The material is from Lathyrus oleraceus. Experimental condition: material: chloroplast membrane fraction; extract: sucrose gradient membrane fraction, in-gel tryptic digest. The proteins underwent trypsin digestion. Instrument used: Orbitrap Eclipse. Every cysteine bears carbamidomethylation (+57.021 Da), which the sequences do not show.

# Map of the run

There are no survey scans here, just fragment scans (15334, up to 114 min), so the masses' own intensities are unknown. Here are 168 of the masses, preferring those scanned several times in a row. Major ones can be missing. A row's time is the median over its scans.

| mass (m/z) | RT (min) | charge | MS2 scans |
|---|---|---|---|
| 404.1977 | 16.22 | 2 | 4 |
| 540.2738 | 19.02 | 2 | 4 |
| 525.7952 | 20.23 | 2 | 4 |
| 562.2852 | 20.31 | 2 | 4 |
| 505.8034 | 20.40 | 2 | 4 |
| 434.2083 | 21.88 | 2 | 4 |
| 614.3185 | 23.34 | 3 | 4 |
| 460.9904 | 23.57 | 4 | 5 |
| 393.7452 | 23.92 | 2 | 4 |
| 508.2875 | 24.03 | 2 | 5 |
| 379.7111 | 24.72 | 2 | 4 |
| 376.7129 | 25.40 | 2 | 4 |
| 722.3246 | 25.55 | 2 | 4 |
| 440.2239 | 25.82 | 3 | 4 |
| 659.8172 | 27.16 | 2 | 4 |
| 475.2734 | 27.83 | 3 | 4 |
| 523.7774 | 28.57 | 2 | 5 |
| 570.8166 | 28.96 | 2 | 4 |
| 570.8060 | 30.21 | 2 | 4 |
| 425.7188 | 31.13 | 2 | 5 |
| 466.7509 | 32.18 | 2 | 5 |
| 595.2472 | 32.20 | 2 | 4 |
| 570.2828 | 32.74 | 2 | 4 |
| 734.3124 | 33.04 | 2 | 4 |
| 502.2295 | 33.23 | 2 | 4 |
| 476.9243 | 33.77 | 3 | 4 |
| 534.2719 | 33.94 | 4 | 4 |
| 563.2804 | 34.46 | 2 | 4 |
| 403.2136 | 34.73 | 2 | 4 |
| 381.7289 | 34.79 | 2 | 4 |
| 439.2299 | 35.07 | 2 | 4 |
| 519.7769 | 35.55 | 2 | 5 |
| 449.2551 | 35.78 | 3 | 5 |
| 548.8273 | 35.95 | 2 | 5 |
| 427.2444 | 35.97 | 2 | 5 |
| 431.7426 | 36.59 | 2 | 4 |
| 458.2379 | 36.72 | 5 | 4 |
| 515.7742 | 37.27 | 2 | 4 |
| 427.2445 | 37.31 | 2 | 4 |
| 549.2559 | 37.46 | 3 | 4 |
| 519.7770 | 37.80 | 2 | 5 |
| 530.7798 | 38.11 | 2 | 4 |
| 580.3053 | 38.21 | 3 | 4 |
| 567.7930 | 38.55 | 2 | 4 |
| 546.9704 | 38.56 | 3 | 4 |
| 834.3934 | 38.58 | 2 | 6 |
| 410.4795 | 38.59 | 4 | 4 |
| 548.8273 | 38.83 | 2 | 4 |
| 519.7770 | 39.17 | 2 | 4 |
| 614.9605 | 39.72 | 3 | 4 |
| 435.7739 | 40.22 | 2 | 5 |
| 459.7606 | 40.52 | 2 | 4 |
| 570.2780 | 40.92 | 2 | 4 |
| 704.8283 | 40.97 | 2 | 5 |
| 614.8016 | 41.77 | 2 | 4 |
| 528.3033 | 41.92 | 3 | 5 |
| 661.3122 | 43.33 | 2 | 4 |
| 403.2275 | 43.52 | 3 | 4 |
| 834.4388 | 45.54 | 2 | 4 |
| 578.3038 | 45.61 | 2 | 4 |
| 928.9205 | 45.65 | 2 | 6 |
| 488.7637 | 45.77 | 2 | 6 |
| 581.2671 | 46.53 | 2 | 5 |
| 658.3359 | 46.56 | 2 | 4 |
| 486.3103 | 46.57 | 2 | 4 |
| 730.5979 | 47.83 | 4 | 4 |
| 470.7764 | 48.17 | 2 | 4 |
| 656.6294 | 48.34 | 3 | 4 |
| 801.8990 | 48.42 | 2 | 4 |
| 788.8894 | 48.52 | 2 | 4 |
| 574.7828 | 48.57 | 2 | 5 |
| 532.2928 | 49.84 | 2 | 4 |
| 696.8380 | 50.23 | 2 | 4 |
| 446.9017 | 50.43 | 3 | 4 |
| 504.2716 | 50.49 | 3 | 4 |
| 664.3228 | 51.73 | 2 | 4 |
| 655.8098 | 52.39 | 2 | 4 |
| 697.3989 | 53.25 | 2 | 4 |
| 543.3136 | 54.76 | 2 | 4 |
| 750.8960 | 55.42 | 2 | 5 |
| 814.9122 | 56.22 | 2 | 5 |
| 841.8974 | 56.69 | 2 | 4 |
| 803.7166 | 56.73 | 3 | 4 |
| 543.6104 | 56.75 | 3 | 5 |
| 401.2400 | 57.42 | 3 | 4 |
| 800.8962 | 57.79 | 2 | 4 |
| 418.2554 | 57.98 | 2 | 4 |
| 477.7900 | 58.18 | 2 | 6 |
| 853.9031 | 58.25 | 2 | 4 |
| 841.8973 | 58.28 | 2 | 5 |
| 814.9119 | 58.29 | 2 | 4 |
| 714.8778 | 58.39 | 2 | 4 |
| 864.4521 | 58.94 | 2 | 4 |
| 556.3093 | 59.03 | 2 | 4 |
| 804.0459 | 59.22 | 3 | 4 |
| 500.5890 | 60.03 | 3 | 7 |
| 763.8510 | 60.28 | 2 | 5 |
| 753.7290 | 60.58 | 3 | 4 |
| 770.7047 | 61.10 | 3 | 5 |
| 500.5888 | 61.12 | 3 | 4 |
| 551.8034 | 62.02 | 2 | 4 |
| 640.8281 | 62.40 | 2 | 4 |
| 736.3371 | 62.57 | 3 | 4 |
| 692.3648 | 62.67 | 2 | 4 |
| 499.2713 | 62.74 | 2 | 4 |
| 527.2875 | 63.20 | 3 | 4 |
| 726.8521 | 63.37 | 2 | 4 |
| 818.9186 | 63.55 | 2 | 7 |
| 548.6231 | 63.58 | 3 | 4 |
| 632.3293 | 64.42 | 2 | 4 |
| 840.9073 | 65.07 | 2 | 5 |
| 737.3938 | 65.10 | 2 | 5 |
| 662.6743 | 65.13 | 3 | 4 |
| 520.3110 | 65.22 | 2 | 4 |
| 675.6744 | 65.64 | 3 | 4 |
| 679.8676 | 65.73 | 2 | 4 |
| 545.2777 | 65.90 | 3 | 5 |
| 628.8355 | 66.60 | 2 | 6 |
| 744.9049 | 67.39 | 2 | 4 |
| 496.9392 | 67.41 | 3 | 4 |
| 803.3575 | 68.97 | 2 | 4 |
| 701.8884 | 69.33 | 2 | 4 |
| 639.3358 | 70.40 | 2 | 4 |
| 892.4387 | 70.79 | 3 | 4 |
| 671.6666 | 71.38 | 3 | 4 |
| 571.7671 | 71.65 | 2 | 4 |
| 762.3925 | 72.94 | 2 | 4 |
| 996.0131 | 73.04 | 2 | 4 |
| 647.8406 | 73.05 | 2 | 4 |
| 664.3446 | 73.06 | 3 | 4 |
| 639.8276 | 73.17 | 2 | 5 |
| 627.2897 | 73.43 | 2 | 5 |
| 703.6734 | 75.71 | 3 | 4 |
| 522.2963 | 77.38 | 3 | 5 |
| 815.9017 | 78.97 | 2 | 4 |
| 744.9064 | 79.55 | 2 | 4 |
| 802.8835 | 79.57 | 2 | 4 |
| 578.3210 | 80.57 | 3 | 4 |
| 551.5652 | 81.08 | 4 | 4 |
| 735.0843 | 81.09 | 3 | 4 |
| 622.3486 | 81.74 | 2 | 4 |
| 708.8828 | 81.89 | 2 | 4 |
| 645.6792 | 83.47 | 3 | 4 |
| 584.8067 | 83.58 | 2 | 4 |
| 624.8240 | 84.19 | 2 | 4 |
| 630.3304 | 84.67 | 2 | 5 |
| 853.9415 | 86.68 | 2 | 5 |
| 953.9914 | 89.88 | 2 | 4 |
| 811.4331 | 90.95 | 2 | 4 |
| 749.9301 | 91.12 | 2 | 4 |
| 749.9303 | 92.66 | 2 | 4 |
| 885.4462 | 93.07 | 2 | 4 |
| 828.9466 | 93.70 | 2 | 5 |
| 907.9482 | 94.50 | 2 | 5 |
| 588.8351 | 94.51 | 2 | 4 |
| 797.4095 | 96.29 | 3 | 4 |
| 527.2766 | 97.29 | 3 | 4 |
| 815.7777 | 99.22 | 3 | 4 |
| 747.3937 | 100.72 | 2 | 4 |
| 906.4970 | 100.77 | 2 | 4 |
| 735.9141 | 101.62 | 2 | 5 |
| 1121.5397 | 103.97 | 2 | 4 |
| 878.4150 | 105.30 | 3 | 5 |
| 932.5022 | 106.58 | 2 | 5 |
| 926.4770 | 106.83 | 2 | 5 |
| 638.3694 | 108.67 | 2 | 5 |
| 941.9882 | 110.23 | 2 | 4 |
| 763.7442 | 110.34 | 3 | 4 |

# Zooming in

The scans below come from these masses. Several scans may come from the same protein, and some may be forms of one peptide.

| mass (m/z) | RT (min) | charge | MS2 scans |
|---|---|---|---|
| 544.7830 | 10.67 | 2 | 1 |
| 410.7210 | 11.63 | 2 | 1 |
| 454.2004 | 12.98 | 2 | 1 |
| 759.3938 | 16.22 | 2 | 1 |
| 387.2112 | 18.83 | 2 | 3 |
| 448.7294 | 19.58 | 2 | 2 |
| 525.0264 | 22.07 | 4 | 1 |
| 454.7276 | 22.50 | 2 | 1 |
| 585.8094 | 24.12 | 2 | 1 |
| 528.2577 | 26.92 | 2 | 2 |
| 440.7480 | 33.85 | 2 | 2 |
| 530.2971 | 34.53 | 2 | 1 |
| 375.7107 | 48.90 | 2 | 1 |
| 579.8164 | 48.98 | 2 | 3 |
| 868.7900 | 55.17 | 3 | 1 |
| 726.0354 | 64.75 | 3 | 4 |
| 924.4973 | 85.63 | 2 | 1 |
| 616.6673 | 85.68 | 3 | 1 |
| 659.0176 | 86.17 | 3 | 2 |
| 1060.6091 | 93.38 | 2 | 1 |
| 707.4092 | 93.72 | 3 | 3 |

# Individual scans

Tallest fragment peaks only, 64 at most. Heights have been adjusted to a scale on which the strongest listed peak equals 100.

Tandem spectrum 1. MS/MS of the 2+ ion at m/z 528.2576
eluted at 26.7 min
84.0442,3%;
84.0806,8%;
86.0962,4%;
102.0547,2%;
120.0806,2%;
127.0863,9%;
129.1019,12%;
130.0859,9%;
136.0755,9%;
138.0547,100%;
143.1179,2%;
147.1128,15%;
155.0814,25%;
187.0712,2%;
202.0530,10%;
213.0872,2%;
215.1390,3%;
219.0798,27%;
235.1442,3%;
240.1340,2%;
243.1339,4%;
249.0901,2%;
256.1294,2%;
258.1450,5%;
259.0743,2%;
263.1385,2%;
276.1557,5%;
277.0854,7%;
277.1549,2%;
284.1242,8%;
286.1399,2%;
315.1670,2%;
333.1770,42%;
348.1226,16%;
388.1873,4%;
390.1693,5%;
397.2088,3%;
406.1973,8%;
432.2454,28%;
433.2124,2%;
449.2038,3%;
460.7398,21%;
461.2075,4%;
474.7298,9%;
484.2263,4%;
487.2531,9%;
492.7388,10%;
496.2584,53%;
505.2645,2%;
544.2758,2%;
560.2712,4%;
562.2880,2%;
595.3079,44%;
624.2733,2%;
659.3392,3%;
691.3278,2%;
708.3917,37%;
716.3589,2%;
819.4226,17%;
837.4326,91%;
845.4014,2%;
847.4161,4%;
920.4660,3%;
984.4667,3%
Fragment matches: y1 +K (147.1128), y2 +E (276.1557), y3 +G (333.1770), y4 +V (432.2454), y5 +Y (595.3079), y6 +L (708.3917), y7 +E (837.4326), y8 +M[+15.9949] (984.4667), y8^2 (492.7388), b2 +AM[+15.9949] (219.0798), b3 +E (348.1226), b4 +L (461.2075), b5 +Y (624.2733), y1-H2O (129.1019), y1-NH3 (130.0859), y2-H2O (258.1450), y3-H2O (315.1670), y7-H2O (819.4226), y8-CH4SO^2 (460.7398), y8-NH3^2 (484.2263), b2-CH4SO (155.0814), b3-CH4SO (284.1242), b4-CH4SO (397.2088), b5-CH4SO (560.2712), b6-CH4SO (659.3392), b7-CH4SO (716.3589), b8-CH4SO (845.4014), a4 (433.2124), prec-CH4SO^2 (496.2584), internal GE (187.0712), internal EL-CO (215.1390), internal YV-CO (235.1442), internal EL (243.1339), internal M[+15.9949]E-CO (249.0901), internal M[+15.9949]E-H2O (259.0743), internal YV (263.1385), internal M[+15.9949]E (277.0854), internal LY (277.1549), internal VGE (286.1399), internal ELY-H2O (388.1873), internal M[+15.9949]EL (390.1693), internal ELY (406.1973), internal YVGE (449.2038), internal ELYV (505.2645), Imm-E-H2O (84.0442), Imm-K-NH3 (84.0806), Imm-L/I (86.0962), Imm-E (102.0547), Imm-Y (136.0755)
Sequences that fit:
- AM[+15.9949]ELYVGEK | 99%
From: Transmembrane protein (KIW84_042992, A0A9D4XG29)

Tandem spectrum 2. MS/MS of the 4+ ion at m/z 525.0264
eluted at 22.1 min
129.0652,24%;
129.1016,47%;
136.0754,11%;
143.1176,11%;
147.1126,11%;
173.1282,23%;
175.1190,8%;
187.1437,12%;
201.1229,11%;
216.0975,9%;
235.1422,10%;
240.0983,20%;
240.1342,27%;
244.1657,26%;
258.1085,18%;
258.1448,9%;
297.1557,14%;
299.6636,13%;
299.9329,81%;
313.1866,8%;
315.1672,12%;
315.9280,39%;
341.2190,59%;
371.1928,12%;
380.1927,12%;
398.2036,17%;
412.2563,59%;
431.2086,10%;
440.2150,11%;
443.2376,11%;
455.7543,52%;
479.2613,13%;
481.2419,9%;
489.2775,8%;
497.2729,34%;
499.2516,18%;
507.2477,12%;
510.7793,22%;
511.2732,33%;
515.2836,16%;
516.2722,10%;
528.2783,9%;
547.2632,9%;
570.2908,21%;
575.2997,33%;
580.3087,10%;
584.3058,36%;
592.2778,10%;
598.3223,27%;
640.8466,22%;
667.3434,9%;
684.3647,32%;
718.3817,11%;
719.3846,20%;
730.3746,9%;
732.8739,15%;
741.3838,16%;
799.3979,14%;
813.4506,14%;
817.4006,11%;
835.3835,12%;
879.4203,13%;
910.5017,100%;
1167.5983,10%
Fragment matches: y1 +K (147.1126), y2 +P (244.1657), y3 +P (341.2190), y4 +A (412.2563), y6 +AD (598.3223), y6^2 (299.6636), y8 +SK (813.4506), y9 +P (910.5017), y9^2 (455.7543), y11 +EQ (1167.5983), y11^2 (584.3058), y12^2 +I (640.8466), y13^2 +S (684.3647), y14^2 +N (741.3838), y15^3 +T (528.2783), b2 +EK (258.1448), b3 +G (315.1672), b5 +TV (515.2836), b7 +TN (730.3746), b8 +S (817.4006), y1-H2O (129.1016), y6-H2O (580.3087), y10-H2O^2 (510.7793), y10-NH3^2 (511.2732), y11-H2O^2 (575.2997), y14-NH3^2 (732.8739), b2-H2O (240.1342), b3-H2O (297.1557), b4-H2O (398.2036), b5-H2O (497.2729), b8-H2O (799.3979), internal TV-CO (173.1282), internal TV (201.1229), internal TN (216.0975), internal EQ-H2O (240.0983), internal EQ (258.1085), internal PSK (313.1866), internal IEQ (371.1928), internal PSKAD (499.2516), internal PSKADA (570.2908)
Sequences that fit:
- EKGTVTNSIEQPSKADAPPK | 99%
From: Transmembrane protein (KIW84_042992, A0A9D4XG29)

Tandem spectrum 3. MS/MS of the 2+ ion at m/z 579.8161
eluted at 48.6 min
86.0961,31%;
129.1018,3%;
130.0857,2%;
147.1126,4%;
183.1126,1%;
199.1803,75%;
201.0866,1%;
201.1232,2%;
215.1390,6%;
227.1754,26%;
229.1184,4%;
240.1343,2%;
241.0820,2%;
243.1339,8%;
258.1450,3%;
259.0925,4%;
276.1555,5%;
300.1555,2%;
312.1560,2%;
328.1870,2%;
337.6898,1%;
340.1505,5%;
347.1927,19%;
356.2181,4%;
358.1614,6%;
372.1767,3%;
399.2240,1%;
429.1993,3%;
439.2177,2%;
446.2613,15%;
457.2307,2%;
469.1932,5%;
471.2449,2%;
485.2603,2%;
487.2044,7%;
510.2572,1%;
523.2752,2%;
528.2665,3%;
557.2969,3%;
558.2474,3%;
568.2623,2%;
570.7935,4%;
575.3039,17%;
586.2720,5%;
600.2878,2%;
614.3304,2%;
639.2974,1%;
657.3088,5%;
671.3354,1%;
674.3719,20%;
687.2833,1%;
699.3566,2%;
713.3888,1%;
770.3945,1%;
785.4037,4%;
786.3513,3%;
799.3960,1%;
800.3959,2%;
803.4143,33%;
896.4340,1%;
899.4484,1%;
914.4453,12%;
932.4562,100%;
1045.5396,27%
Fragment matches: y1 +K (147.1126), y2 +E (276.1555), y3 +A (347.1927), y4 +V (446.2613), y5 +E (575.3039), y6 +V (674.3719), y6^2 (337.6898), y7 +E (803.4143), y8 +E (932.4562), y9 +L (1045.5396), y9^2 (523.2752), b2 +IL (227.1754), b3 +E (356.2181), b4 +E (485.2603), y1-H2O (129.1018), y1-NH3 (130.0857), y2-H2O (258.1450), y5-H2O (557.2969), y7-H2O (785.4037), y8-H2O (914.4453), a2 (199.1803), internal AE (201.0866), internal EV-CO (201.1232), internal LE-CO (215.1390), internal EV (229.1184), internal EE-H2O (241.0820), internal LE (243.1339), internal EE (259.0925), internal EVA (300.1555), internal VEV (328.1870), internal EEV-H2O (340.1505), internal EEV (358.1614), internal LEE (372.1767), internal VEVA (399.2240), internal EVAE (429.1993), internal EVEV (457.2307), internal LEEV (471.2449), internal EEVE (487.2044), Imm-L/I (86.0961)
Sequences that fit:
- ILEEVEVAEK | 99%
From: Photosystem II repair protein PSB27-H1, chloroplastic (KIW84_070972, A0A9D4VHL1)

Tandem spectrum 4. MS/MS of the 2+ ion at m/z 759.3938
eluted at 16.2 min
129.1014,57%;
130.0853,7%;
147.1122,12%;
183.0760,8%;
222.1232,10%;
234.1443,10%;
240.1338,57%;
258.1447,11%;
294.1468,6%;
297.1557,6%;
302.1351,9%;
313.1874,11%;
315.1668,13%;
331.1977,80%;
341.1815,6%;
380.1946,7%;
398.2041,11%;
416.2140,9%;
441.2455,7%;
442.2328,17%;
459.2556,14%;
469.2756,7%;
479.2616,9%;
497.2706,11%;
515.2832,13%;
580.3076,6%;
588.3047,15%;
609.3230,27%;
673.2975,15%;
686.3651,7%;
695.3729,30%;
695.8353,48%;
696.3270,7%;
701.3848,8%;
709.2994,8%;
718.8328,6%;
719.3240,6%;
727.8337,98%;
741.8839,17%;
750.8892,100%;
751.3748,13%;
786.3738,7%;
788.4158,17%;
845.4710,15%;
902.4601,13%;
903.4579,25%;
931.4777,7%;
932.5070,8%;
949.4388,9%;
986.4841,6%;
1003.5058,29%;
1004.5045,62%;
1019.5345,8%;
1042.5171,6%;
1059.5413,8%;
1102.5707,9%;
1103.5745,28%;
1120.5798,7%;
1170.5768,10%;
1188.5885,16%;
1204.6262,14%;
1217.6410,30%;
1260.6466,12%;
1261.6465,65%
Compared with scan 2, this peptide measures about 579.30 Da lighter. Recurring here: that scan's b2, b3, b5 and y1. Shifted by that mass: scan 2's y8 to 234.1443 (y2 here), y9 to 331.1977 (y3 here), y11 to 588.3047 (y5 here).
Fragment matches: y1 +K (147.1122), y2 +S (234.1443), y3 +P (331.1977), y4 +Q (459.2556), y5 +E (588.3047), y6 +I (701.3848), y7 +S (788.4158), y8 +N (902.4601), y9 +T (1003.5058), y10 +V (1102.5707), y12 +GT (1260.6466), b2 +EK (258.1447), b3 +G (315.1668), b4 +T (416.2140), b5 +V (515.2832), b10 (1059.5413), y1-H2O (129.1014), y1-NH3 (130.0853), y3-H2O (313.1874), y4-H2O (441.2455), y4-NH3 (442.2328), y9-NH3 (986.4841), y13-NH3^2 (686.3651), b2-H2O (240.1338), b3-H2O (297.1557), b4-H2O (398.2041), b5-H2O (497.2706), b10-NH3 (1042.5171), b11-NH3 (1170.5768), prec-NH3^2 (750.8892)
Sequences that fit:
- EKGTVTNSIEQPSK | 99%
From: Transmembrane protein (KIW84_042992, A0A9D4XG29)

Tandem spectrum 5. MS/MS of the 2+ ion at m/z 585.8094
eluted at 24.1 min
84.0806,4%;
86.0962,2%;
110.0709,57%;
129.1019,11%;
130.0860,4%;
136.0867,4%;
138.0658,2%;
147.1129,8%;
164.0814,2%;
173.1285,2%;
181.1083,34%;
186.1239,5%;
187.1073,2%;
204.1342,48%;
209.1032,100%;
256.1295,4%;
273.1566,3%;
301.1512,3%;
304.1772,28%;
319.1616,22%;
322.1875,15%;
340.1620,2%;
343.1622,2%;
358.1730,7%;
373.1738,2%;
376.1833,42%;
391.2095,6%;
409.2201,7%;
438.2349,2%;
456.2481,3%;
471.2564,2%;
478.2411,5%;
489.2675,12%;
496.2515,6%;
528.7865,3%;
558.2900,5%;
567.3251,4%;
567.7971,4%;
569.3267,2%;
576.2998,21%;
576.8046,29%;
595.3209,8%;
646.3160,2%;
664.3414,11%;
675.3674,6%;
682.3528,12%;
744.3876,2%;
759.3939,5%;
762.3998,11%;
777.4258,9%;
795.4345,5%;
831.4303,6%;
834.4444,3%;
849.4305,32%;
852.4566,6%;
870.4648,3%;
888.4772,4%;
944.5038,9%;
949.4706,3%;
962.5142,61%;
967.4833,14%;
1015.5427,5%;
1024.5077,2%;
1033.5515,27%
Fragment matches: y1 +K (147.1129), y2 +G (204.1342), y3 +N[+0.9840] (319.1616), y4 +G (376.1833), y5 +I (489.2675), y6 +S (576.2998), y7 +V (675.3674), y8 +S (762.3998), y9 +S (849.4305), y10 +L (962.5142), y11 +A (1033.5515), b2 +HA (209.1032), b3 +L (322.1875), b4 +S (409.2201), b5 +S (496.2515), b6 +V (595.3209), b7 +S (682.3528), b8 +I (795.4345), b9 +G (852.4566), b10 +N[+0.9840] (967.4833), b11 +G (1024.5077), y1-H2O (129.1019), y1-NH3 (130.0860), y2-H2O (186.1239), y2-NH3 (187.1073), y3-H2O (301.1512), y4-H2O (358.1730), y6-H2O (558.2900), y8-H2O (744.3876), y10-H2O (944.5038), y11-H2O (1015.5427), b3-H2O (304.1772), b4-H2O (391.2095), b5-H2O (478.2411), b7-H2O (664.3414), b8-H2O (777.4258), b9-H2O (834.4444), b10-H2O (949.4706), a2 (181.1083), a6 (567.3251), prec-H2O^2 (576.8046), internal IGN[+0.9840]G (343.1622), internal SIGN[+0.9840] (373.1738), Imm-K-NH3 (84.0806), Imm-L/I (86.0962), Imm-H (110.0709)
Sequences that fit:
- HALSSVSIGN[+0.9840]GK | 99%
From: PsbP C-terminal domain-containing protein (KIW84_035609, A0A9D4Y203)

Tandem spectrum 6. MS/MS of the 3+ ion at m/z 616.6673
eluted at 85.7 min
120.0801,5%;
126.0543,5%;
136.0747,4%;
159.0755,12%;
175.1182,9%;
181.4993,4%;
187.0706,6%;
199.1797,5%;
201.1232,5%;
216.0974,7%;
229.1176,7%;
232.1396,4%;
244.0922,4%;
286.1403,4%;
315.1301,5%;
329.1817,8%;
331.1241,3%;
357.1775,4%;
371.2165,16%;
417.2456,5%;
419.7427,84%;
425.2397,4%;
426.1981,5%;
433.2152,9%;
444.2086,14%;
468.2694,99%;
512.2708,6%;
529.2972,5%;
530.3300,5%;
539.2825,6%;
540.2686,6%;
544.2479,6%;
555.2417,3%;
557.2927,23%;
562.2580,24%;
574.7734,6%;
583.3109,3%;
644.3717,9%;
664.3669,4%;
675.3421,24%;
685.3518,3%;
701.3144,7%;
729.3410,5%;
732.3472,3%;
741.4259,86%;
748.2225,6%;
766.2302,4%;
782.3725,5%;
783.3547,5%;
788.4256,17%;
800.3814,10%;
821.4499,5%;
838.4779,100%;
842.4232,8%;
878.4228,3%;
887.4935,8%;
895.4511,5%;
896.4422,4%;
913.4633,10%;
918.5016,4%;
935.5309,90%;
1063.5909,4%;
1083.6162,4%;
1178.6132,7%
Fragment matches: y1 +R (175.1182), y3 +LE (417.2456), y4 +I (530.3300), y5 +N (644.3717), y6 +P (741.4259), y6^2 (371.2165), y7 +P (838.4779), y7^2 (419.7427), y8 +P (935.5309), y8^2 (468.2694), y10 +GA (1063.5909), y11 +D (1178.6132), b2 +LD (229.1176), b4 +TN (444.2086), b5 +L (557.2927), b8 +IDG (842.4232), b9 +A (913.4633), y7-NH3 (821.4499), y8-NH3 (918.5016), b4-H2O (426.1981), b5-H2O (539.2825), b5-NH3 (540.2686), b9-H2O (895.4511), b9-NH3 (896.4422), a2 (201.1232), a5 (529.2972), internal TN (216.0974), internal DGA (244.0922), internal IDG (286.1403), internal TNL (329.1817), internal DTN (331.1241), internal IDGA (357.1775), internal PPNILE (664.3669)
Sequences that fit:
- LDTNLIDGAPPPNILER | 99%
From: Uncharacterized protein (KIW84_043268, A0A9D5AUG2)

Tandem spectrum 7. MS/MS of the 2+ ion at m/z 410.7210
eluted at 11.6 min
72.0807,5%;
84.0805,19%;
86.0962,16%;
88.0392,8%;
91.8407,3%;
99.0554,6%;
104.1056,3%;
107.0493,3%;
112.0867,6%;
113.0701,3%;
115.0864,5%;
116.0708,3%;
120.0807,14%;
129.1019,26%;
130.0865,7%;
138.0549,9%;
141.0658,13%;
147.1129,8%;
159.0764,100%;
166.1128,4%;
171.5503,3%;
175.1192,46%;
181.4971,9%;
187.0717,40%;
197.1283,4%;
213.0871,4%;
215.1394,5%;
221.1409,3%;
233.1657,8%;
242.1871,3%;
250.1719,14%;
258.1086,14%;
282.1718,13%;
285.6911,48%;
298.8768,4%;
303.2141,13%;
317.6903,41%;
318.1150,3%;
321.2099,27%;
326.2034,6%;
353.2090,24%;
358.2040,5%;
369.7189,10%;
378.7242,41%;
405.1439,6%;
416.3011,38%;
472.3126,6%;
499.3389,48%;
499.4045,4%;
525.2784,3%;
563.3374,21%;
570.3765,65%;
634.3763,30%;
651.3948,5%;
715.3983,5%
Fragment matches: y1 +R (175.1192), y2 +K (303.2141), y3 +L (416.3011), y4 +M[+15.9949] (563.3374), y4^2 (282.1718), y5 +A (634.3763), y5^2 (317.6903), y6^2 +A (353.2090), b2 +DA (187.0717), b3 +A (258.1086), b4 +M[+15.9949] (405.1439), y4-CH4SO (499.3389), y4-CH4SO^2 (250.1719), y5-CH4SO (570.3765), y5-CH4SO^2 (285.6911), y6-CH4SO^2 (321.2099), a1 (88.0392), a2 (159.0764), prec-CH4SO^2 (378.7242), internal LK (242.1871), Imm-K-NH3 (84.0805), Imm-L/I (86.0962), Imm-R-NH3 (112.0867)
Sequences that fit:
- DAAM[+15.9949]LKR | 99%
From: Small ribosomal subunit protein uS2c (rps2, P08241)

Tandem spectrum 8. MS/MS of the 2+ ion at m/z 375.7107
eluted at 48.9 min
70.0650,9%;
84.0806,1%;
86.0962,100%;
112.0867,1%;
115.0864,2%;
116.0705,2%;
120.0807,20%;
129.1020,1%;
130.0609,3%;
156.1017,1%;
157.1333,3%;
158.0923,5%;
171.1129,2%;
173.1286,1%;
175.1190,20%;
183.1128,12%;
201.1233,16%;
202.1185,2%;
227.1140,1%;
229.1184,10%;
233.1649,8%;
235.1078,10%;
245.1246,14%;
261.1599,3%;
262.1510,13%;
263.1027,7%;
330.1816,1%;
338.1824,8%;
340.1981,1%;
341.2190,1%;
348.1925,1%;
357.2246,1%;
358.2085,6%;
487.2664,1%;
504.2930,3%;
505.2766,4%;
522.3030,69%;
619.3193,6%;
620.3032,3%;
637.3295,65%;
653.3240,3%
Fragment matches: none made
Sequences that fit: unknown

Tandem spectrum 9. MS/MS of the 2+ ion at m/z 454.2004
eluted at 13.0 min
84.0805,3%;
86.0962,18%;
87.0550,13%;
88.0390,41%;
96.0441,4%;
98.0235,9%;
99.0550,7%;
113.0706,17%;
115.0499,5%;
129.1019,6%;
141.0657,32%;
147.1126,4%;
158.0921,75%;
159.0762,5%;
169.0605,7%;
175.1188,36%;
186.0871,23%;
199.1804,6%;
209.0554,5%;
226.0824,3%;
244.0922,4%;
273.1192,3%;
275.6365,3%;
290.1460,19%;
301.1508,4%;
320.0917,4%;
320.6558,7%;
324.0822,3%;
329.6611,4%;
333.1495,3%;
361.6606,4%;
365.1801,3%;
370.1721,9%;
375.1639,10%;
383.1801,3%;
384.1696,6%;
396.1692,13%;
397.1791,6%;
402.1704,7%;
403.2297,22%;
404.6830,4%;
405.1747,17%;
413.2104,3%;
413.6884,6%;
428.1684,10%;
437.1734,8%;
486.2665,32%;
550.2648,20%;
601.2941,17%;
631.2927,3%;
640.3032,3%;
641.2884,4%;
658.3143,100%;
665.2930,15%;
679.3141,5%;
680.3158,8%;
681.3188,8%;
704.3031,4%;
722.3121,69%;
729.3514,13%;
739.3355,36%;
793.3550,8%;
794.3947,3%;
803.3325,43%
Fragment matches: y1 +R (175.1188), y2 +D (290.1460), y3 +L (403.2297), y4 +M[+15.9949] (550.2648), y4^2 (275.6365), y5 +D (665.2930), y5^2 (333.1495), y6 +G (722.3121), y6^2 (361.6606), y7 +A (793.3550), y7^2 (397.1791), b2 +NA (186.0871), y2-NH3 (273.1192), y4-CH4SO (486.2665), y5-CH4SO (601.2941), y5-CH4SO^2 (301.1508), y6-CH4SO (658.3143), y6-H2O (704.3031), y6-CH4SO^2 (329.6611), y7-CH4SO (729.3514), y7-CH4SO^2 (365.1801), b2-NH3 (169.0605), b3-NH3 (226.0824), a1 (87.0550), a2 (158.0921), internal AGD (244.0922), internal GDM[+15.9949] (320.0917), Imm-L/I (86.0962), Imm-D (88.0390)
Sequences that fit:
- NAGDM[+15.9949]LDR | 99%
From: ATP synthase subunit gamma, mitochondrial (KIW84_040333, A0A9D4X9X4)

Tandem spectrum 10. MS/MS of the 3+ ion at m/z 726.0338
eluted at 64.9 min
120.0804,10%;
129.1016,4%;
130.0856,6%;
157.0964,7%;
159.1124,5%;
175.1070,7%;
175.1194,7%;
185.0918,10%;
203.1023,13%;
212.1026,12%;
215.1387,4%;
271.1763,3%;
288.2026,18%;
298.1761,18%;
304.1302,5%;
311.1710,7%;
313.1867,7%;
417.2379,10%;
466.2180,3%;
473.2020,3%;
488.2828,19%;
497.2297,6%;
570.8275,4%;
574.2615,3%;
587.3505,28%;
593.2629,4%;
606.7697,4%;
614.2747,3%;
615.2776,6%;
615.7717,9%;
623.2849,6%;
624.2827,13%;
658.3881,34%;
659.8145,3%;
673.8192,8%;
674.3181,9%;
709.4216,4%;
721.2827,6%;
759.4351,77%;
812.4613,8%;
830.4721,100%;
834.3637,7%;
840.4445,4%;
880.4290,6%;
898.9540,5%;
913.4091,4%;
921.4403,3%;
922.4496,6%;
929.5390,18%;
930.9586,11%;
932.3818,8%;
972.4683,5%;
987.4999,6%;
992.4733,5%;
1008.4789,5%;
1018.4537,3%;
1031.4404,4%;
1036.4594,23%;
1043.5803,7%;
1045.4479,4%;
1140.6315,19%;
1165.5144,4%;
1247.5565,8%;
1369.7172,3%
Fragment matches: y1 +R (175.1194), y2 +L (288.2026), y4 +AE (488.2828), y5 +V (587.3505), y6 +A (658.3881), y7 +T (759.4351), y8 +A (830.4721), y9 +V (929.5390), y10 +N (1043.5803), y11 +P (1140.6315), y11^2 (570.8275), y13 +ND (1369.7172), y17^2 (930.9586), y18^2 +I (987.4999), b2 +TT (203.1023), b4 +IT (417.2379), b8 (921.4403), b9 +D (1036.4594), b11 +PN (1247.5565), b11^2 (624.2827), b12^2 +V (673.8192), b17^2 (880.4290), y2-NH3 (271.1763), y8-H2O (812.4613), y17-CH4SO^2 (898.9540), y17-NH3^2 (922.4496), b2-H2O (185.0918), b3-H2O (298.1761), b9-CH4SO (972.4683), b9-H2O (1018.4537), b11-H2O^2 (615.2776), b11-NH3^2 (615.7717), a2 (175.1070), internal PN (212.1026), internal TI (215.1387), internal PNV (311.1710), internal DKND (473.2020), b12^2+i (674.3181)
Sequences that fit:
- TTITM[+15.9949]DKNDPNVATAVAELR | 99%
From: Photosystem II repair protein PSB27-H1, chloroplastic (KIW84_070972, A0A9D4VHL1)

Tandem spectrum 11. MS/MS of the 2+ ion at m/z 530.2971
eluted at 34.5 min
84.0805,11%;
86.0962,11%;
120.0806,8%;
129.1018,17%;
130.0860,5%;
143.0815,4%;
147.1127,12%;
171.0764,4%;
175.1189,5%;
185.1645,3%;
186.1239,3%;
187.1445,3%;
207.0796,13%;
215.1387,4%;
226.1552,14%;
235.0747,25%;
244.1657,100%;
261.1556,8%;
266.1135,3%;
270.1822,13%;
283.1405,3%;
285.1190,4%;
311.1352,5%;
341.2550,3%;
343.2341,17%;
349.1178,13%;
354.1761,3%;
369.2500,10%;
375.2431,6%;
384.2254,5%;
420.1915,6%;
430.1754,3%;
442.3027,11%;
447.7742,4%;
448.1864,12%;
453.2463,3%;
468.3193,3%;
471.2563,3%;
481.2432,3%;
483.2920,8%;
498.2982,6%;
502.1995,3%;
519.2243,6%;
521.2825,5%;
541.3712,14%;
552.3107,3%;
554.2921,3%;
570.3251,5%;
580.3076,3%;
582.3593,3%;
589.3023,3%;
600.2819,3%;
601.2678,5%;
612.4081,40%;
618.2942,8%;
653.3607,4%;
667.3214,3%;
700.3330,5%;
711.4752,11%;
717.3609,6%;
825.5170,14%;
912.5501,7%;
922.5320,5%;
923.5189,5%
Fragment matches: y1 +K (147.1127), y2 +P (244.1657), y3 +V (343.2341), y4 +V (442.3027), y5 +V (541.3712), y6 +A (612.4081), y7 +V (711.4752), y8 +N (825.5170), y9 +S (912.5501), b2 +M[+15.9949]S (235.0747), b3 +N (349.1178), b4 +V (448.1864), b5 +A (519.2243), b6 +V (618.2942), b7 +V (717.3609), y1-H2O (129.1018), y1-NH3 (130.0860), y2-H2O (226.1552), y9-H2O^2 (447.7742), b2-CH4SO (171.0764), b3-CH4SO (285.1190), b4-H2O (430.1754), b5-NH3 (502.1995), b6-CH4SO (554.2921), b6-H2O (600.2819), b6-NH3 (601.2678), b7-CH4SO (653.3607), b7-NH3 (700.3330), a2 (207.0796), a4 (420.1915), prec-CH4SO^2 (498.2982), internal VAV (270.1822), internal VAVV (369.2500), internal NVAV (384.2254), Imm-K-NH3 (84.0805)
Sequences that fit:
- M[+15.9949]SNVAVVVPK | 99%
From: Uncharacterized protein (KIW84_043268, A0A9D5AUG2)

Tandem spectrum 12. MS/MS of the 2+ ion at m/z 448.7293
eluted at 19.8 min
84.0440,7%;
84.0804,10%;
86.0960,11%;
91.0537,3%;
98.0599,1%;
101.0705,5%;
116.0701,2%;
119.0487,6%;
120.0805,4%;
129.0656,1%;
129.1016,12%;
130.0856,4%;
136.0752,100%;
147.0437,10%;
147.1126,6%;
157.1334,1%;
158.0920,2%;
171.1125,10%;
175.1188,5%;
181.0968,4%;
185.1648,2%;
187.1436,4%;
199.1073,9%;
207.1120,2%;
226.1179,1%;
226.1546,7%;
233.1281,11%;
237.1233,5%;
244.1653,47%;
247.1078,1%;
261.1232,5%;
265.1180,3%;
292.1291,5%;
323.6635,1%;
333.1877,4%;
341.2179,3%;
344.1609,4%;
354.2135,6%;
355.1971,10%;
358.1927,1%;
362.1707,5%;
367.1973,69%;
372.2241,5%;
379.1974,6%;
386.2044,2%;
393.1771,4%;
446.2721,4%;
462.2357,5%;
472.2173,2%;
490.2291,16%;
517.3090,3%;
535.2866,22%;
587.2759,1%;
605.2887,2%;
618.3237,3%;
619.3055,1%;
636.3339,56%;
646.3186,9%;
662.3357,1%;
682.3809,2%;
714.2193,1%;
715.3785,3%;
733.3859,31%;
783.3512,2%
Fragment matches: y1 +K (147.1126), y2 +P (244.1653), y3 +Q (372.2241), y4 +Y (535.2866), y5 +T (636.3339), y6 +P (733.3859), y6^2 (367.1973), b2 +YP (261.1232), b3 +T (362.1707), y1-H2O (129.1016), y1-NH3 (130.0856), y2-H2O (226.1546), y3-H2O (354.2135), y3-NH3 (355.1971), y5-H2O (618.3237), y5-NH3 (619.3055), y6-H2O (715.3785), y6-H2O^2 (358.1927), b3-H2O (344.1609), a2 (233.1281), internal PT-CO (171.1125), internal PT-H2O (181.0968), internal PT (199.1073), internal QP (226.1179), internal TY-CO (237.1233), internal TY-H2O (247.1078), internal TY (265.1180), internal YQ (292.1291), internal TYQ (393.1771), internal PTYQ (490.2291), Imm-Q-NH3 (84.0440), Imm-K-NH3 (84.0804), Imm-Q (101.0705), Imm-Y (136.0752)
Sequences that fit:
- YPTYQPK | 99%
From: Multiple organellar RNA editing factor 9 (KIW84_015578, A0A9D5BR69)

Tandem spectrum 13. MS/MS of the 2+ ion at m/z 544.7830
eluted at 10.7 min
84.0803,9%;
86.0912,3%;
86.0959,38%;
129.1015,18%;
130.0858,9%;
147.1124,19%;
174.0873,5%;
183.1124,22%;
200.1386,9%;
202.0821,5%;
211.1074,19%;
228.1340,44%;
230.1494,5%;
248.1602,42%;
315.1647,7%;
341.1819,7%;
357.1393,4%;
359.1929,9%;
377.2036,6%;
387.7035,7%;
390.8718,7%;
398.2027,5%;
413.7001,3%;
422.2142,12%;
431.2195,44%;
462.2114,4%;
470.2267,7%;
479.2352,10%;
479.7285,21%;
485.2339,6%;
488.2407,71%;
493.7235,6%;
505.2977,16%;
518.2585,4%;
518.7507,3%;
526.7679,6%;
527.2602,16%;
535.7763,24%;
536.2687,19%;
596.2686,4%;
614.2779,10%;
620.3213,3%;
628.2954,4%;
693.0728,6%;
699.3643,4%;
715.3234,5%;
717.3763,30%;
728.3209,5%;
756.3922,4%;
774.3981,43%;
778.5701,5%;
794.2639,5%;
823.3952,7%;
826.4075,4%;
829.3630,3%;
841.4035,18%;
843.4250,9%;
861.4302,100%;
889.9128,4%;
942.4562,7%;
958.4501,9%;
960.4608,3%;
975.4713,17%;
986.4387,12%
Fragment matches: y1 +K (147.1124), y2 +T (248.1602), y3 +E (377.2036), y4 +K (505.2977), y5 +D (620.3213), y6 +P (717.3763), y6^2 (359.1929), y7 +G (774.3981), y7^2 (387.7035), y8 +S (861.4302), y8^2 (431.2195), y9 +N (975.4713), y9^2 (488.2407), b2 +LN (228.1340), b3 +S (315.1647), b8 (841.4035), b9 +T (942.4562), y1-H2O (129.1015), y1-NH3 (130.0858), y2-H2O (230.1494), y6-H2O (699.3643), y7-H2O (756.3922), y8-H2O (843.4250), y8-H2O^2 (422.2142), y9-NH3 (958.4501), y9-H2O^2 (479.2352), y9-NH3^2 (479.7285), b2-NH3 (211.1074), b8-H2O (823.3952), a2 (200.1386), prec-H2O^2 (535.7763), prec-NH3^2 (536.2687), internal NS-CO (174.0873), internal NS (202.0821), internal PDK (341.1819), internal SGPD (357.1393), internal GPDK (398.2027), internal PDKE (470.2267), Imm-K-NH3 (84.0803), Imm-L/I (86.0959)
Sequences that fit:
- LNSGPDKETK | 99%
From: ATP synthase subunit gamma, mitochondrial (KIW84_040333, A0A9D4X9X4)

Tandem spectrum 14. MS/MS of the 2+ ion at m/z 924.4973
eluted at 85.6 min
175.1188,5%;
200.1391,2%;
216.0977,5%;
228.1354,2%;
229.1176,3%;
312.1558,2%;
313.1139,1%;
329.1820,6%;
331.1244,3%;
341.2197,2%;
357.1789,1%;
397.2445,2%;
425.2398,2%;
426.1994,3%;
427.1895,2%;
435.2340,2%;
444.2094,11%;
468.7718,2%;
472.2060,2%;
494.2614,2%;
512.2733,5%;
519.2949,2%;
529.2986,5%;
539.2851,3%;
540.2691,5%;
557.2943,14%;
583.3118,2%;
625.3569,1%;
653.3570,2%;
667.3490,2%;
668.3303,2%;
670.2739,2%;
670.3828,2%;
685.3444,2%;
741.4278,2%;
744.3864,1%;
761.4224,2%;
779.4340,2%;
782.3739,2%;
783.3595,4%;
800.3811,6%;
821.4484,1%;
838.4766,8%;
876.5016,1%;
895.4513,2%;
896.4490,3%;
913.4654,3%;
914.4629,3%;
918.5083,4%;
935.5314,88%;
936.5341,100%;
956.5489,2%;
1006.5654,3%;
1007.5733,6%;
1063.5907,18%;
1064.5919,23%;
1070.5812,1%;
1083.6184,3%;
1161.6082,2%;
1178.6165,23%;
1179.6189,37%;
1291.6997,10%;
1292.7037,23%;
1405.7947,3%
Same neutral mass as scan 6, in a different charge state and at about the same time. Recurring here: scan 6's b5, b9, y1, y6, y7, y8, y10 and y11.
Fragment matches: y1 +R (175.1188), y6 (741.4278), y7 +P (838.4766), y8 +P (935.5314), y9 +A (1006.5654), y10 +G (1063.5907), y11 +D (1178.6165), y12 +I (1291.6997), b2 +LD (229.1176), b4 +TN (444.2094), b5 +L (557.2943), b6 +I (670.3828), b9 +DGA (913.4654), y7-NH3 (821.4484), y8-NH3 (918.5083), b3-H2O (312.1558), b4-H2O (426.1994), b5-H2O (539.2851), b5-NH3 (540.2691), b6-NH3 (653.3570), b9-H2O (895.4513), a5 (529.2986), internal NL-CO (200.1391), internal TN (216.0977), internal NL (228.1354), internal DTN-H2O (313.1139), internal TNL (329.1820), internal DTN (331.1244), internal NLI (341.2197), internal IDGA (357.1789), internal PPPNI (519.2949), b9+i (914.4629), y8+i (936.5341), y10+i (1064.5919)
Sequences that fit:
- LDTNLIDGAPPPNILER | 99%
From: Uncharacterized protein (KIW84_043268, A0A9D5AUG2)

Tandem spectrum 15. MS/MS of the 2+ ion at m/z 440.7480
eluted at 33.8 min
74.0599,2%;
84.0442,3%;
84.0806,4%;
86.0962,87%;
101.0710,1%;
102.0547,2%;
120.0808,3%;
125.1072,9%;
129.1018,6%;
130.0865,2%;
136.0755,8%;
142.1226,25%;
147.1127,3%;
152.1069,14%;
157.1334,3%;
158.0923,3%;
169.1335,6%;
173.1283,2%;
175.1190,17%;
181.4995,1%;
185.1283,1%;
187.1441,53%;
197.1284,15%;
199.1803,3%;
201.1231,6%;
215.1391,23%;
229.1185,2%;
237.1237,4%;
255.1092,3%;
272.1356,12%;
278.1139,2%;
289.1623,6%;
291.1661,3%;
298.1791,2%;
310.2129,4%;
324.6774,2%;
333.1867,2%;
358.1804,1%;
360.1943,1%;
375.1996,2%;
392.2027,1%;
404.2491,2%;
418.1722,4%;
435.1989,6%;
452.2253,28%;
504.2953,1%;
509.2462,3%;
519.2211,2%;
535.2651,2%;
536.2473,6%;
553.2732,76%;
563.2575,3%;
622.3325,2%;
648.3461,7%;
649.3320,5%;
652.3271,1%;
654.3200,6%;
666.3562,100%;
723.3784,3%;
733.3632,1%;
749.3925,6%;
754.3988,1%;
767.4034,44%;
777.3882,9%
Fragment matches: y1 +R (175.1190), y2 +N (289.1623), y3 +Y (452.2253), y4 +T (553.2732), y5 +L (666.3562), y6 +T (767.4034), b2 +LT (215.1391), y1-NH3 (158.0923), y2-NH3 (272.1356), y3-NH3 (435.1989), y4-H2O (535.2651), y4-NH3 (536.2473), y5-H2O (648.3461), y5-NH3 (649.3320), y5-H2O^2 (324.6774), y6-H2O (749.3925), y6-H2O^2 (375.1996), b2-H2O (197.1284), b3-H2O (310.2129), a2 (187.1441), internal YN (278.1139), Imm-T (74.0599), Imm-L/I (86.0962), Imm-Y (136.0755)
Sequences that fit:
- LTLTYNR | 99%
From: ATP synthase subunit gamma, mitochondrial (KIW84_040333, A0A9D4X9X4)

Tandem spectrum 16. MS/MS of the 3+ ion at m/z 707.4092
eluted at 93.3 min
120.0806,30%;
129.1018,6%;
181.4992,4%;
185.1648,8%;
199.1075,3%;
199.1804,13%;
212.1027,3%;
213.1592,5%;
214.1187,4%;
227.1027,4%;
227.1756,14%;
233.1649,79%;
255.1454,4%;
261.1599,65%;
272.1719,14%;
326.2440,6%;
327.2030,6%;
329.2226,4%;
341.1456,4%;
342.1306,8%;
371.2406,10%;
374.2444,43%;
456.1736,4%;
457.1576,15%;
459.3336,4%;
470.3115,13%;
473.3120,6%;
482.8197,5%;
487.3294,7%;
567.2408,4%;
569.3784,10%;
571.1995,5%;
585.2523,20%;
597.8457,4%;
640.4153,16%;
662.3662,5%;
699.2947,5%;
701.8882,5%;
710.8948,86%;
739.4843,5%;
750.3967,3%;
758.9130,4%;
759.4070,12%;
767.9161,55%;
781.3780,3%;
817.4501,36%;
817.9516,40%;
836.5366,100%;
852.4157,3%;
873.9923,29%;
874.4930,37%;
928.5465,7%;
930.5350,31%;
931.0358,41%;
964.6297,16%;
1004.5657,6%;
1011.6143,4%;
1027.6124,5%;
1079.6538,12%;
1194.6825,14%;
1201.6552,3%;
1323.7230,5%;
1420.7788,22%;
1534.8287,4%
Fragment matches: y2 +PR (272.1719), y3 +V (371.2406), y4 +V (470.3115), y5 +V (569.3784), y6 +A (640.4153), y7 +V (739.4843), y8 +P (836.5366), y9 +K (964.6297), y9^2 (482.8197), y10 +D (1079.6538), y11 +D (1194.6825), y11^2 (597.8457), y12 +E (1323.7230), y12^2 (662.3662), y13 +P (1420.7788), y13^2 (710.8948), y14 +N (1534.8287), y14^2 (767.9161), y15^2 +V (817.4501), y16^2 +L (873.9923), y17^2 +L (930.5350), b2 +LF (261.1599), b3 +L (374.2444), b4 +L (487.3294), y2-NH3 (255.1454), y13-H2O^2 (701.8882), y14-H2O^2 (758.9130), y14-NH3^2 (759.4070), a2 (233.1649), a4 (459.3336), internal LV-CO (185.1648), internal PE-CO (199.1075), internal LL-CO (199.1804), internal NP (212.1027), internal LV (213.1592), internal VN (214.1187), internal PE (227.1027), internal LL (227.1756), internal LLV (326.2440), internal LVN (327.2030), internal NPE (341.1456), internal PED (342.1306), internal NPED (456.1736), internal PEDD (457.1576), internal FLLV (473.3120), internal PEDDK (585.2523), Imm-F (120.0806), y15^2+i (817.9516), y16^2+i (874.4930), y17^2+i (931.0358)
Sequences that fit:
- LFLLVNPEDDKPVAVVVPR | 99%
From: Zinc metalloprotease egy2 (KIW84_021136, A0A9D4YCN1)

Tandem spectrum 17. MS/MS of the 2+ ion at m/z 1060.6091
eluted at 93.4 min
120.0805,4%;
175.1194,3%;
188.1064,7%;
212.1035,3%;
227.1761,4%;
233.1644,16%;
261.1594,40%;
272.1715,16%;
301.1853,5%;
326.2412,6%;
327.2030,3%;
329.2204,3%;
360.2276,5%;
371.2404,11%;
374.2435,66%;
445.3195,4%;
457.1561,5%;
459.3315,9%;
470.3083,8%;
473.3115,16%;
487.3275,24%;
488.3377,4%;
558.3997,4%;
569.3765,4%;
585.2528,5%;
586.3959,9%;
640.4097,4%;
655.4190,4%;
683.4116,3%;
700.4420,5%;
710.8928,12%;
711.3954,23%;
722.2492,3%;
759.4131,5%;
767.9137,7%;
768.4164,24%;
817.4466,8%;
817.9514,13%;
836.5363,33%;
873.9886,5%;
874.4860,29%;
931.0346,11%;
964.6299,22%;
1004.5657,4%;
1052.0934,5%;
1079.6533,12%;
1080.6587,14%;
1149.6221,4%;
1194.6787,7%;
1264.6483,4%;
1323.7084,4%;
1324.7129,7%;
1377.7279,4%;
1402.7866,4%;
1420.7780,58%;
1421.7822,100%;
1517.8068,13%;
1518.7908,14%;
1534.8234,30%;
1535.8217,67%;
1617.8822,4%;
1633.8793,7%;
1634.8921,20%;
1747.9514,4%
The same neutral mass as scan 16, at another charge and at about the same time. The peaks in common include that scan's y10, y11, y13, y13^2, y14, y14^2, y15^2 and y16^2.
Fragment matches: y1 +R (175.1194), y2 +P (272.1715), y3 +V (371.2404), y4 +V (470.3083), y5 +V (569.3765), y6 +A (640.4097), y8 +PV (836.5363), y9 +K (964.6299), y10 +D (1079.6533), y11 +D (1194.6787), y13 +PE (1420.7780), y13^2 (710.8928), y14 +N (1534.8234), y14^2 (767.9137), y15 +V (1633.8793), y15^2 (817.4466), y16^2 +L (873.9886), b2 +LF (261.1594), b3 +L (374.2435), b4 +L (487.3275), b5 +V (586.3959), b6 +N (700.4420), y14-NH3 (1517.8068), b6-NH3 (683.4116), a2 (233.1644), a4 (459.3315), a5 (558.3997), prec-NH3^2 (1052.0934), internal NP (212.1035), internal LL (227.1761), internal LLV (326.2412), internal LVN (327.2030), internal PEDD (457.1561), internal FLLV (473.3115), internal PEDDK (585.2528), Imm-F (120.0805), y15^2+i (817.9514), y10+i (1080.6587)
Sequences that fit:
- LFLLVNPEDDKPVAVVVPR | 99%
From: Zinc metalloprotease egy2 (KIW84_021136, A0A9D4YCN1)

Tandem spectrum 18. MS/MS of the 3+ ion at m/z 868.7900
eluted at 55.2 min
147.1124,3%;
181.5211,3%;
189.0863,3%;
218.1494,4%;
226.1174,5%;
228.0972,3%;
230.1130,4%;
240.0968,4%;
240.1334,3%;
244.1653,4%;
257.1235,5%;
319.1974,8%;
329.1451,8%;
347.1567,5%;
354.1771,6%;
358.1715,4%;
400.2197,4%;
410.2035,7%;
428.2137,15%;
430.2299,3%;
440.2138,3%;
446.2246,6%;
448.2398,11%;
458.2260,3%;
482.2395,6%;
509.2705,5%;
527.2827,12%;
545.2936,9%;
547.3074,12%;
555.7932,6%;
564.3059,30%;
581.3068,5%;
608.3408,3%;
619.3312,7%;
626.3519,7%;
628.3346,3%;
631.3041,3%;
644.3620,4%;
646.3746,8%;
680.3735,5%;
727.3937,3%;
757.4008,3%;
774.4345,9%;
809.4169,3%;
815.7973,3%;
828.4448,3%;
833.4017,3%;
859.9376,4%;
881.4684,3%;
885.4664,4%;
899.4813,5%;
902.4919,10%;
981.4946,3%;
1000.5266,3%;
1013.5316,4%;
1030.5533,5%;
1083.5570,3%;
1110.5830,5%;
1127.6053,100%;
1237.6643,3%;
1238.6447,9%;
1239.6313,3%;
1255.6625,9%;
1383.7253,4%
Fragment matches: none made
Sequences that fit: none found
Some peaks fit a peptide that may have been co-isolated: STGTVVVTTATTTQQPQQQVVETAK, 3+, precursor 868.45. Ions: y1 (147.1124), b2 (189.0863), y2 (218.1494), y3 (319.1974), b4 (347.1567), b5 (446.2246), y4 (448.2398), b6 (545.2936), y5 (547.3074), b7 (644.3620), y6 (646.3746), y7 (774.4345), y8 (902.4919), y9 (1030.5533), y10 (1127.6053), y11 (1255.6625), y12 (1383.7253)

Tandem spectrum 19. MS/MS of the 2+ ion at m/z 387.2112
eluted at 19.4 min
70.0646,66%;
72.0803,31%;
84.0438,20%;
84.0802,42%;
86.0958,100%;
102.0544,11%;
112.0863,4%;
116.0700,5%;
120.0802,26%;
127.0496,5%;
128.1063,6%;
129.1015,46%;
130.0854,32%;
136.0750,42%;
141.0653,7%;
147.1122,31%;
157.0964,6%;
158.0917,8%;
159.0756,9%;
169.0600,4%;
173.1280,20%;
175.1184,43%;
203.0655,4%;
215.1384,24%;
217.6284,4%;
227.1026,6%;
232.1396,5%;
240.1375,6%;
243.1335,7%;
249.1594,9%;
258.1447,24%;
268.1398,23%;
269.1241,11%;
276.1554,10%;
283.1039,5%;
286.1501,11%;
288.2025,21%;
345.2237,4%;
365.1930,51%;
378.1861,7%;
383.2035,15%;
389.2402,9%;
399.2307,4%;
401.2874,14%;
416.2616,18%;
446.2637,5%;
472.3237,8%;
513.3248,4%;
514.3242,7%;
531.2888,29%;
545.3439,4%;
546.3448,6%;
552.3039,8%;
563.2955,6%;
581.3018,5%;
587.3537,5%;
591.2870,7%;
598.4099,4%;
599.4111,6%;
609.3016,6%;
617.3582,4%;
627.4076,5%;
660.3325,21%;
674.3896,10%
Fragment matches: y1 +R (175.1184), y2 +G (232.1396), y3 +L (345.2237), y4 +A (416.2616), y5 +D (531.2888), y6 +E (660.3325), b2 +IE (243.1335), y1-NH3 (158.0917), y4-NH3 (399.2307), a2 (215.1384), Imm-E-H2O (84.0438), Imm-L/I (86.0958), Imm-E (102.0544), Imm-R-NH3 (112.0863)
Sequences that fit:
- IEDALGR | 98%
From: threonine--tRNA ligase (KIW84_053043, A0A9D5AG57)
Likely also present: ERPPEYLEK, 3+, precursor 387.54. Ions: y1 (147.1122), y2 (276.1554), b2 (286.1501), b3 (383.2035), y3 (389.2402), y4 (552.3039), b5 (609.3016)

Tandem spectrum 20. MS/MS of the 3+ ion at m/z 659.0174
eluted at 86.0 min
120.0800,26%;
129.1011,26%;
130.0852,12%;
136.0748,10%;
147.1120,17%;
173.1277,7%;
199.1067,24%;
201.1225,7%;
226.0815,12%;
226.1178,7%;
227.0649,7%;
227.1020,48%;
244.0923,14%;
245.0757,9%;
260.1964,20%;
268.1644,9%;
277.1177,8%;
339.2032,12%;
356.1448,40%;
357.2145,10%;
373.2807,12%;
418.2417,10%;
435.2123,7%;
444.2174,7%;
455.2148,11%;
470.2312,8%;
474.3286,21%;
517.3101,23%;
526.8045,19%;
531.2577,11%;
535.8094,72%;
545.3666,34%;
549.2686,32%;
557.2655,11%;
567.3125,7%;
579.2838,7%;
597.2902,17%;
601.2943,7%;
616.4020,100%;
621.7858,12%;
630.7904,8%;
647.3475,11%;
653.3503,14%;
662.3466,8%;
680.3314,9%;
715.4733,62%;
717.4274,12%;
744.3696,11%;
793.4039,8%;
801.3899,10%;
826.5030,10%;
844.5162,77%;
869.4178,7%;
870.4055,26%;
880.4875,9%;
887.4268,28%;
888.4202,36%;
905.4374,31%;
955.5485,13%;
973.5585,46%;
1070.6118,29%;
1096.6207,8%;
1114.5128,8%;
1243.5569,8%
Fragment matches: y1 +K (147.1120), y2 +I (260.1964), y3 +L (373.2807), y4 +T (474.3286), y5 +A (545.3666), y6 +A (616.4020), y7 +V (715.4733), y8 +E (844.5162), y9 +E (973.5585), y10 +P (1070.6118), y10^2 (535.8094), b2 +QD (244.0923), b8 (905.4374), b11^2 +PEE (630.7904), b12^2 +V (680.3314), y1-H2O (129.1011), y1-NH3 (130.0852), y8-H2O (826.5030), y9-H2O (955.5485), y10-H2O^2 (526.8045), b2-H2O (226.0815), b2-NH3 (227.0649), b5-NH3 (597.2902), b8-H2O (887.4268), b8-NH3 (888.4202), b8-H2O^2 (444.2174), b10-NH3 (1114.5128), b10-H2O^2 (557.2655), b11-NH3 (1243.5569), b11-H2O^2 (621.7858), prec-NH3^3 (653.3503), internal PE-CO (199.1067), internal PE (227.1020), internal EF (277.1177), internal PEE (356.1448), internal DIK (357.2145), internal PEEV (455.2148), Imm-F (120.0800)
Sequences that fit:
- QDIKEFGSPEEVAATLIK | 99%
From: PsbP C-terminal domain-containing protein (KIW84_035609, A0A9D4Y203)

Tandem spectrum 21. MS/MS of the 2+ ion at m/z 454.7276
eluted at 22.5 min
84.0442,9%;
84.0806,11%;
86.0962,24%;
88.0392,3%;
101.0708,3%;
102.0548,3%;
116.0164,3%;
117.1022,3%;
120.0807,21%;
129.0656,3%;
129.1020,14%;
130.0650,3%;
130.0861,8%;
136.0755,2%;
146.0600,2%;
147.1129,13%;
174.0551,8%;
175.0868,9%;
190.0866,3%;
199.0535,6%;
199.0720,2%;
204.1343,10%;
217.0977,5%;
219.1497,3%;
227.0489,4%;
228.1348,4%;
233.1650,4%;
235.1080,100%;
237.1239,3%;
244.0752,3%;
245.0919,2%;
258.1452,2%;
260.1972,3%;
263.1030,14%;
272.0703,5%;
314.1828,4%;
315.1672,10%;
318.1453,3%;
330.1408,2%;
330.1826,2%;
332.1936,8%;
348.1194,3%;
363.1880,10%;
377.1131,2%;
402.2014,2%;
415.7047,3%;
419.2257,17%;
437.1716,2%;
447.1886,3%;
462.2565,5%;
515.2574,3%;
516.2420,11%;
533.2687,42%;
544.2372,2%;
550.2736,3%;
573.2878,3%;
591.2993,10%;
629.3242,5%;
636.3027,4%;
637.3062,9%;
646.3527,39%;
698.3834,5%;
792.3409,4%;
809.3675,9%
Fragment matches: y1 +K (147.1129), y2 +G (204.1343), y3 +Q (332.1936), y4 +S (419.2257), y5 +N (533.2687), y6 +I (646.3527), b2 +DF (263.1030), y1-H2O (129.1020), y1-NH3 (130.0861), y3-H2O (314.1828), y3-NH3 (315.1672), y4-NH3 (402.2014), y5-H2O (515.2574), y5-NH3 (516.2420), y6-NH3 (629.3242), b2-H2O (245.0919), a1 (88.0392), a2 (235.1080), internal IN (228.1348), internal NSQ (330.1408), Imm-Q-NH3 (84.0442), Imm-K-NH3 (84.0806), Imm-L/I (86.0962), Imm-Q (101.0708), Imm-F (120.0807)
Sequences that fit:
- DFINSQGK | 99%
From: Uncharacterized protein (KIW84_043268, A0A9D5AUG2)

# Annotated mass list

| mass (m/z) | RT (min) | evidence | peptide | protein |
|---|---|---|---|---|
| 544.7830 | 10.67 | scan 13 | LNSGPDKETK | ATP synthase subunit gamma, mitochondrial (A0A9D4X9X4) |
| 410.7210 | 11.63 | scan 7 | DAAM[+15.9949]LKR | rps2 |
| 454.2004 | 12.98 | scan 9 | NAGDM[+15.9949]LDR | ATP synthase subunit gamma, mitochondrial (A0A9D4X9X4) |
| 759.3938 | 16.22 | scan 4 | EKGTVTNSIEQPSK | Transmembrane protein (A0A9D4XG29) |
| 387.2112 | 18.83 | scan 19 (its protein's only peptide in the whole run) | IEDALGR | threonine--tRNA ligase (A0A9D5AG57) (rests on one peptide) |
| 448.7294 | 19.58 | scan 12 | YPTYQPK | Multiple organellar RNA editing factor 9 (A0A9D5BR69) |
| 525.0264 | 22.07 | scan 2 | EKGTVTNSIEQPSKADAPPK | Transmembrane protein (A0A9D4XG29) |
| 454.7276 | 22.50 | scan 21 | DFINSQGK | Uncharacterized protein (A0A9D5AUG2) |
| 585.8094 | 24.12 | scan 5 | HALSSVSIGN[+0.9840]GK | PsbP C-terminal domain-containing protein (A0A9D4Y203) |
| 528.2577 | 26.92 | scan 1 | AM[+15.9949]ELYVGEK | Transmembrane protein (A0A9D4XG29) |
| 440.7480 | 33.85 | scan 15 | LTLTYNR | ATP synthase subunit gamma, mitochondrial (A0A9D4X9X4) |
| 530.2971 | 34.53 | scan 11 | M[+15.9949]SNVAVVVPK | Uncharacterized protein (A0A9D5AUG2) |
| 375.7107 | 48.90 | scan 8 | unassigned | - |
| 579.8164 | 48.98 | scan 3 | ILEEVEVAEK | Photosystem II repair protein PSB27-H1, chloroplastic (A0A9D4VHL1) |
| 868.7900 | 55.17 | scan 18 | unassigned | - |
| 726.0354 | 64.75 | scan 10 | TTITM[+15.9949]DKNDPNVATAVAELR | Photosystem II repair protein PSB27-H1, chloroplastic (A0A9D4VHL1) |
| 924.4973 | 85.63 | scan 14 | LDTNLIDGAPPPNILER | Uncharacterized protein (A0A9D5AUG2) |
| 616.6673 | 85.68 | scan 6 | LDTNLIDGAPPPNILER | Uncharacterized protein (A0A9D5AUG2) |
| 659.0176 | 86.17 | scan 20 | QDIKEFGSPEEVAATLIK | PsbP C-terminal domain-containing protein (A0A9D4Y203) |
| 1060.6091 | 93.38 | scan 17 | LFLLVNPEDDKPVAVVVPR | Zinc metalloprotease egy2 (A0A9D4YCN1) |
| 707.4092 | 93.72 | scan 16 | LFLLVNPEDDKPVAVVVPR | Zinc metalloprotease egy2 (A0A9D4YCN1) |

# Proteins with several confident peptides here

- Scans 1, 2 and 4: 3 peptides of Transmembrane protein (KIW84_042992, A0A9D4XG29). These scans cover residues 97-116 and 127-135 of its 184 residues.
- Scans 3 and 10: 2 peptides of Photosystem II repair protein PSB27-H1, chloroplastic (KIW84_070972, A0A9D4VHL1). These scans cover residues 83-102 and 155-164 of its 170 residues.
- Scans 5 and 20: 2 peptides of PsbP C-terminal domain-containing protein (KIW84_035609, A0A9D4Y203). These scans cover residues 139-156 and 196-207 of its 239 residues.
- Scans 6, 11, 14 and 21: 3 peptides of Uncharacterized protein (KIW84_043268, A0A9D5AUG2). These scans cover residues 177-184, 400-409 and 490-506 of its 551 residues.
- Scans 9, 13 and 15: 3 peptides of ATP synthase subunit gamma, mitochondrial (KIW84_040333, A0A9D4X9X4). These scans cover residues 137-146 and 290-304 of its 326 residues.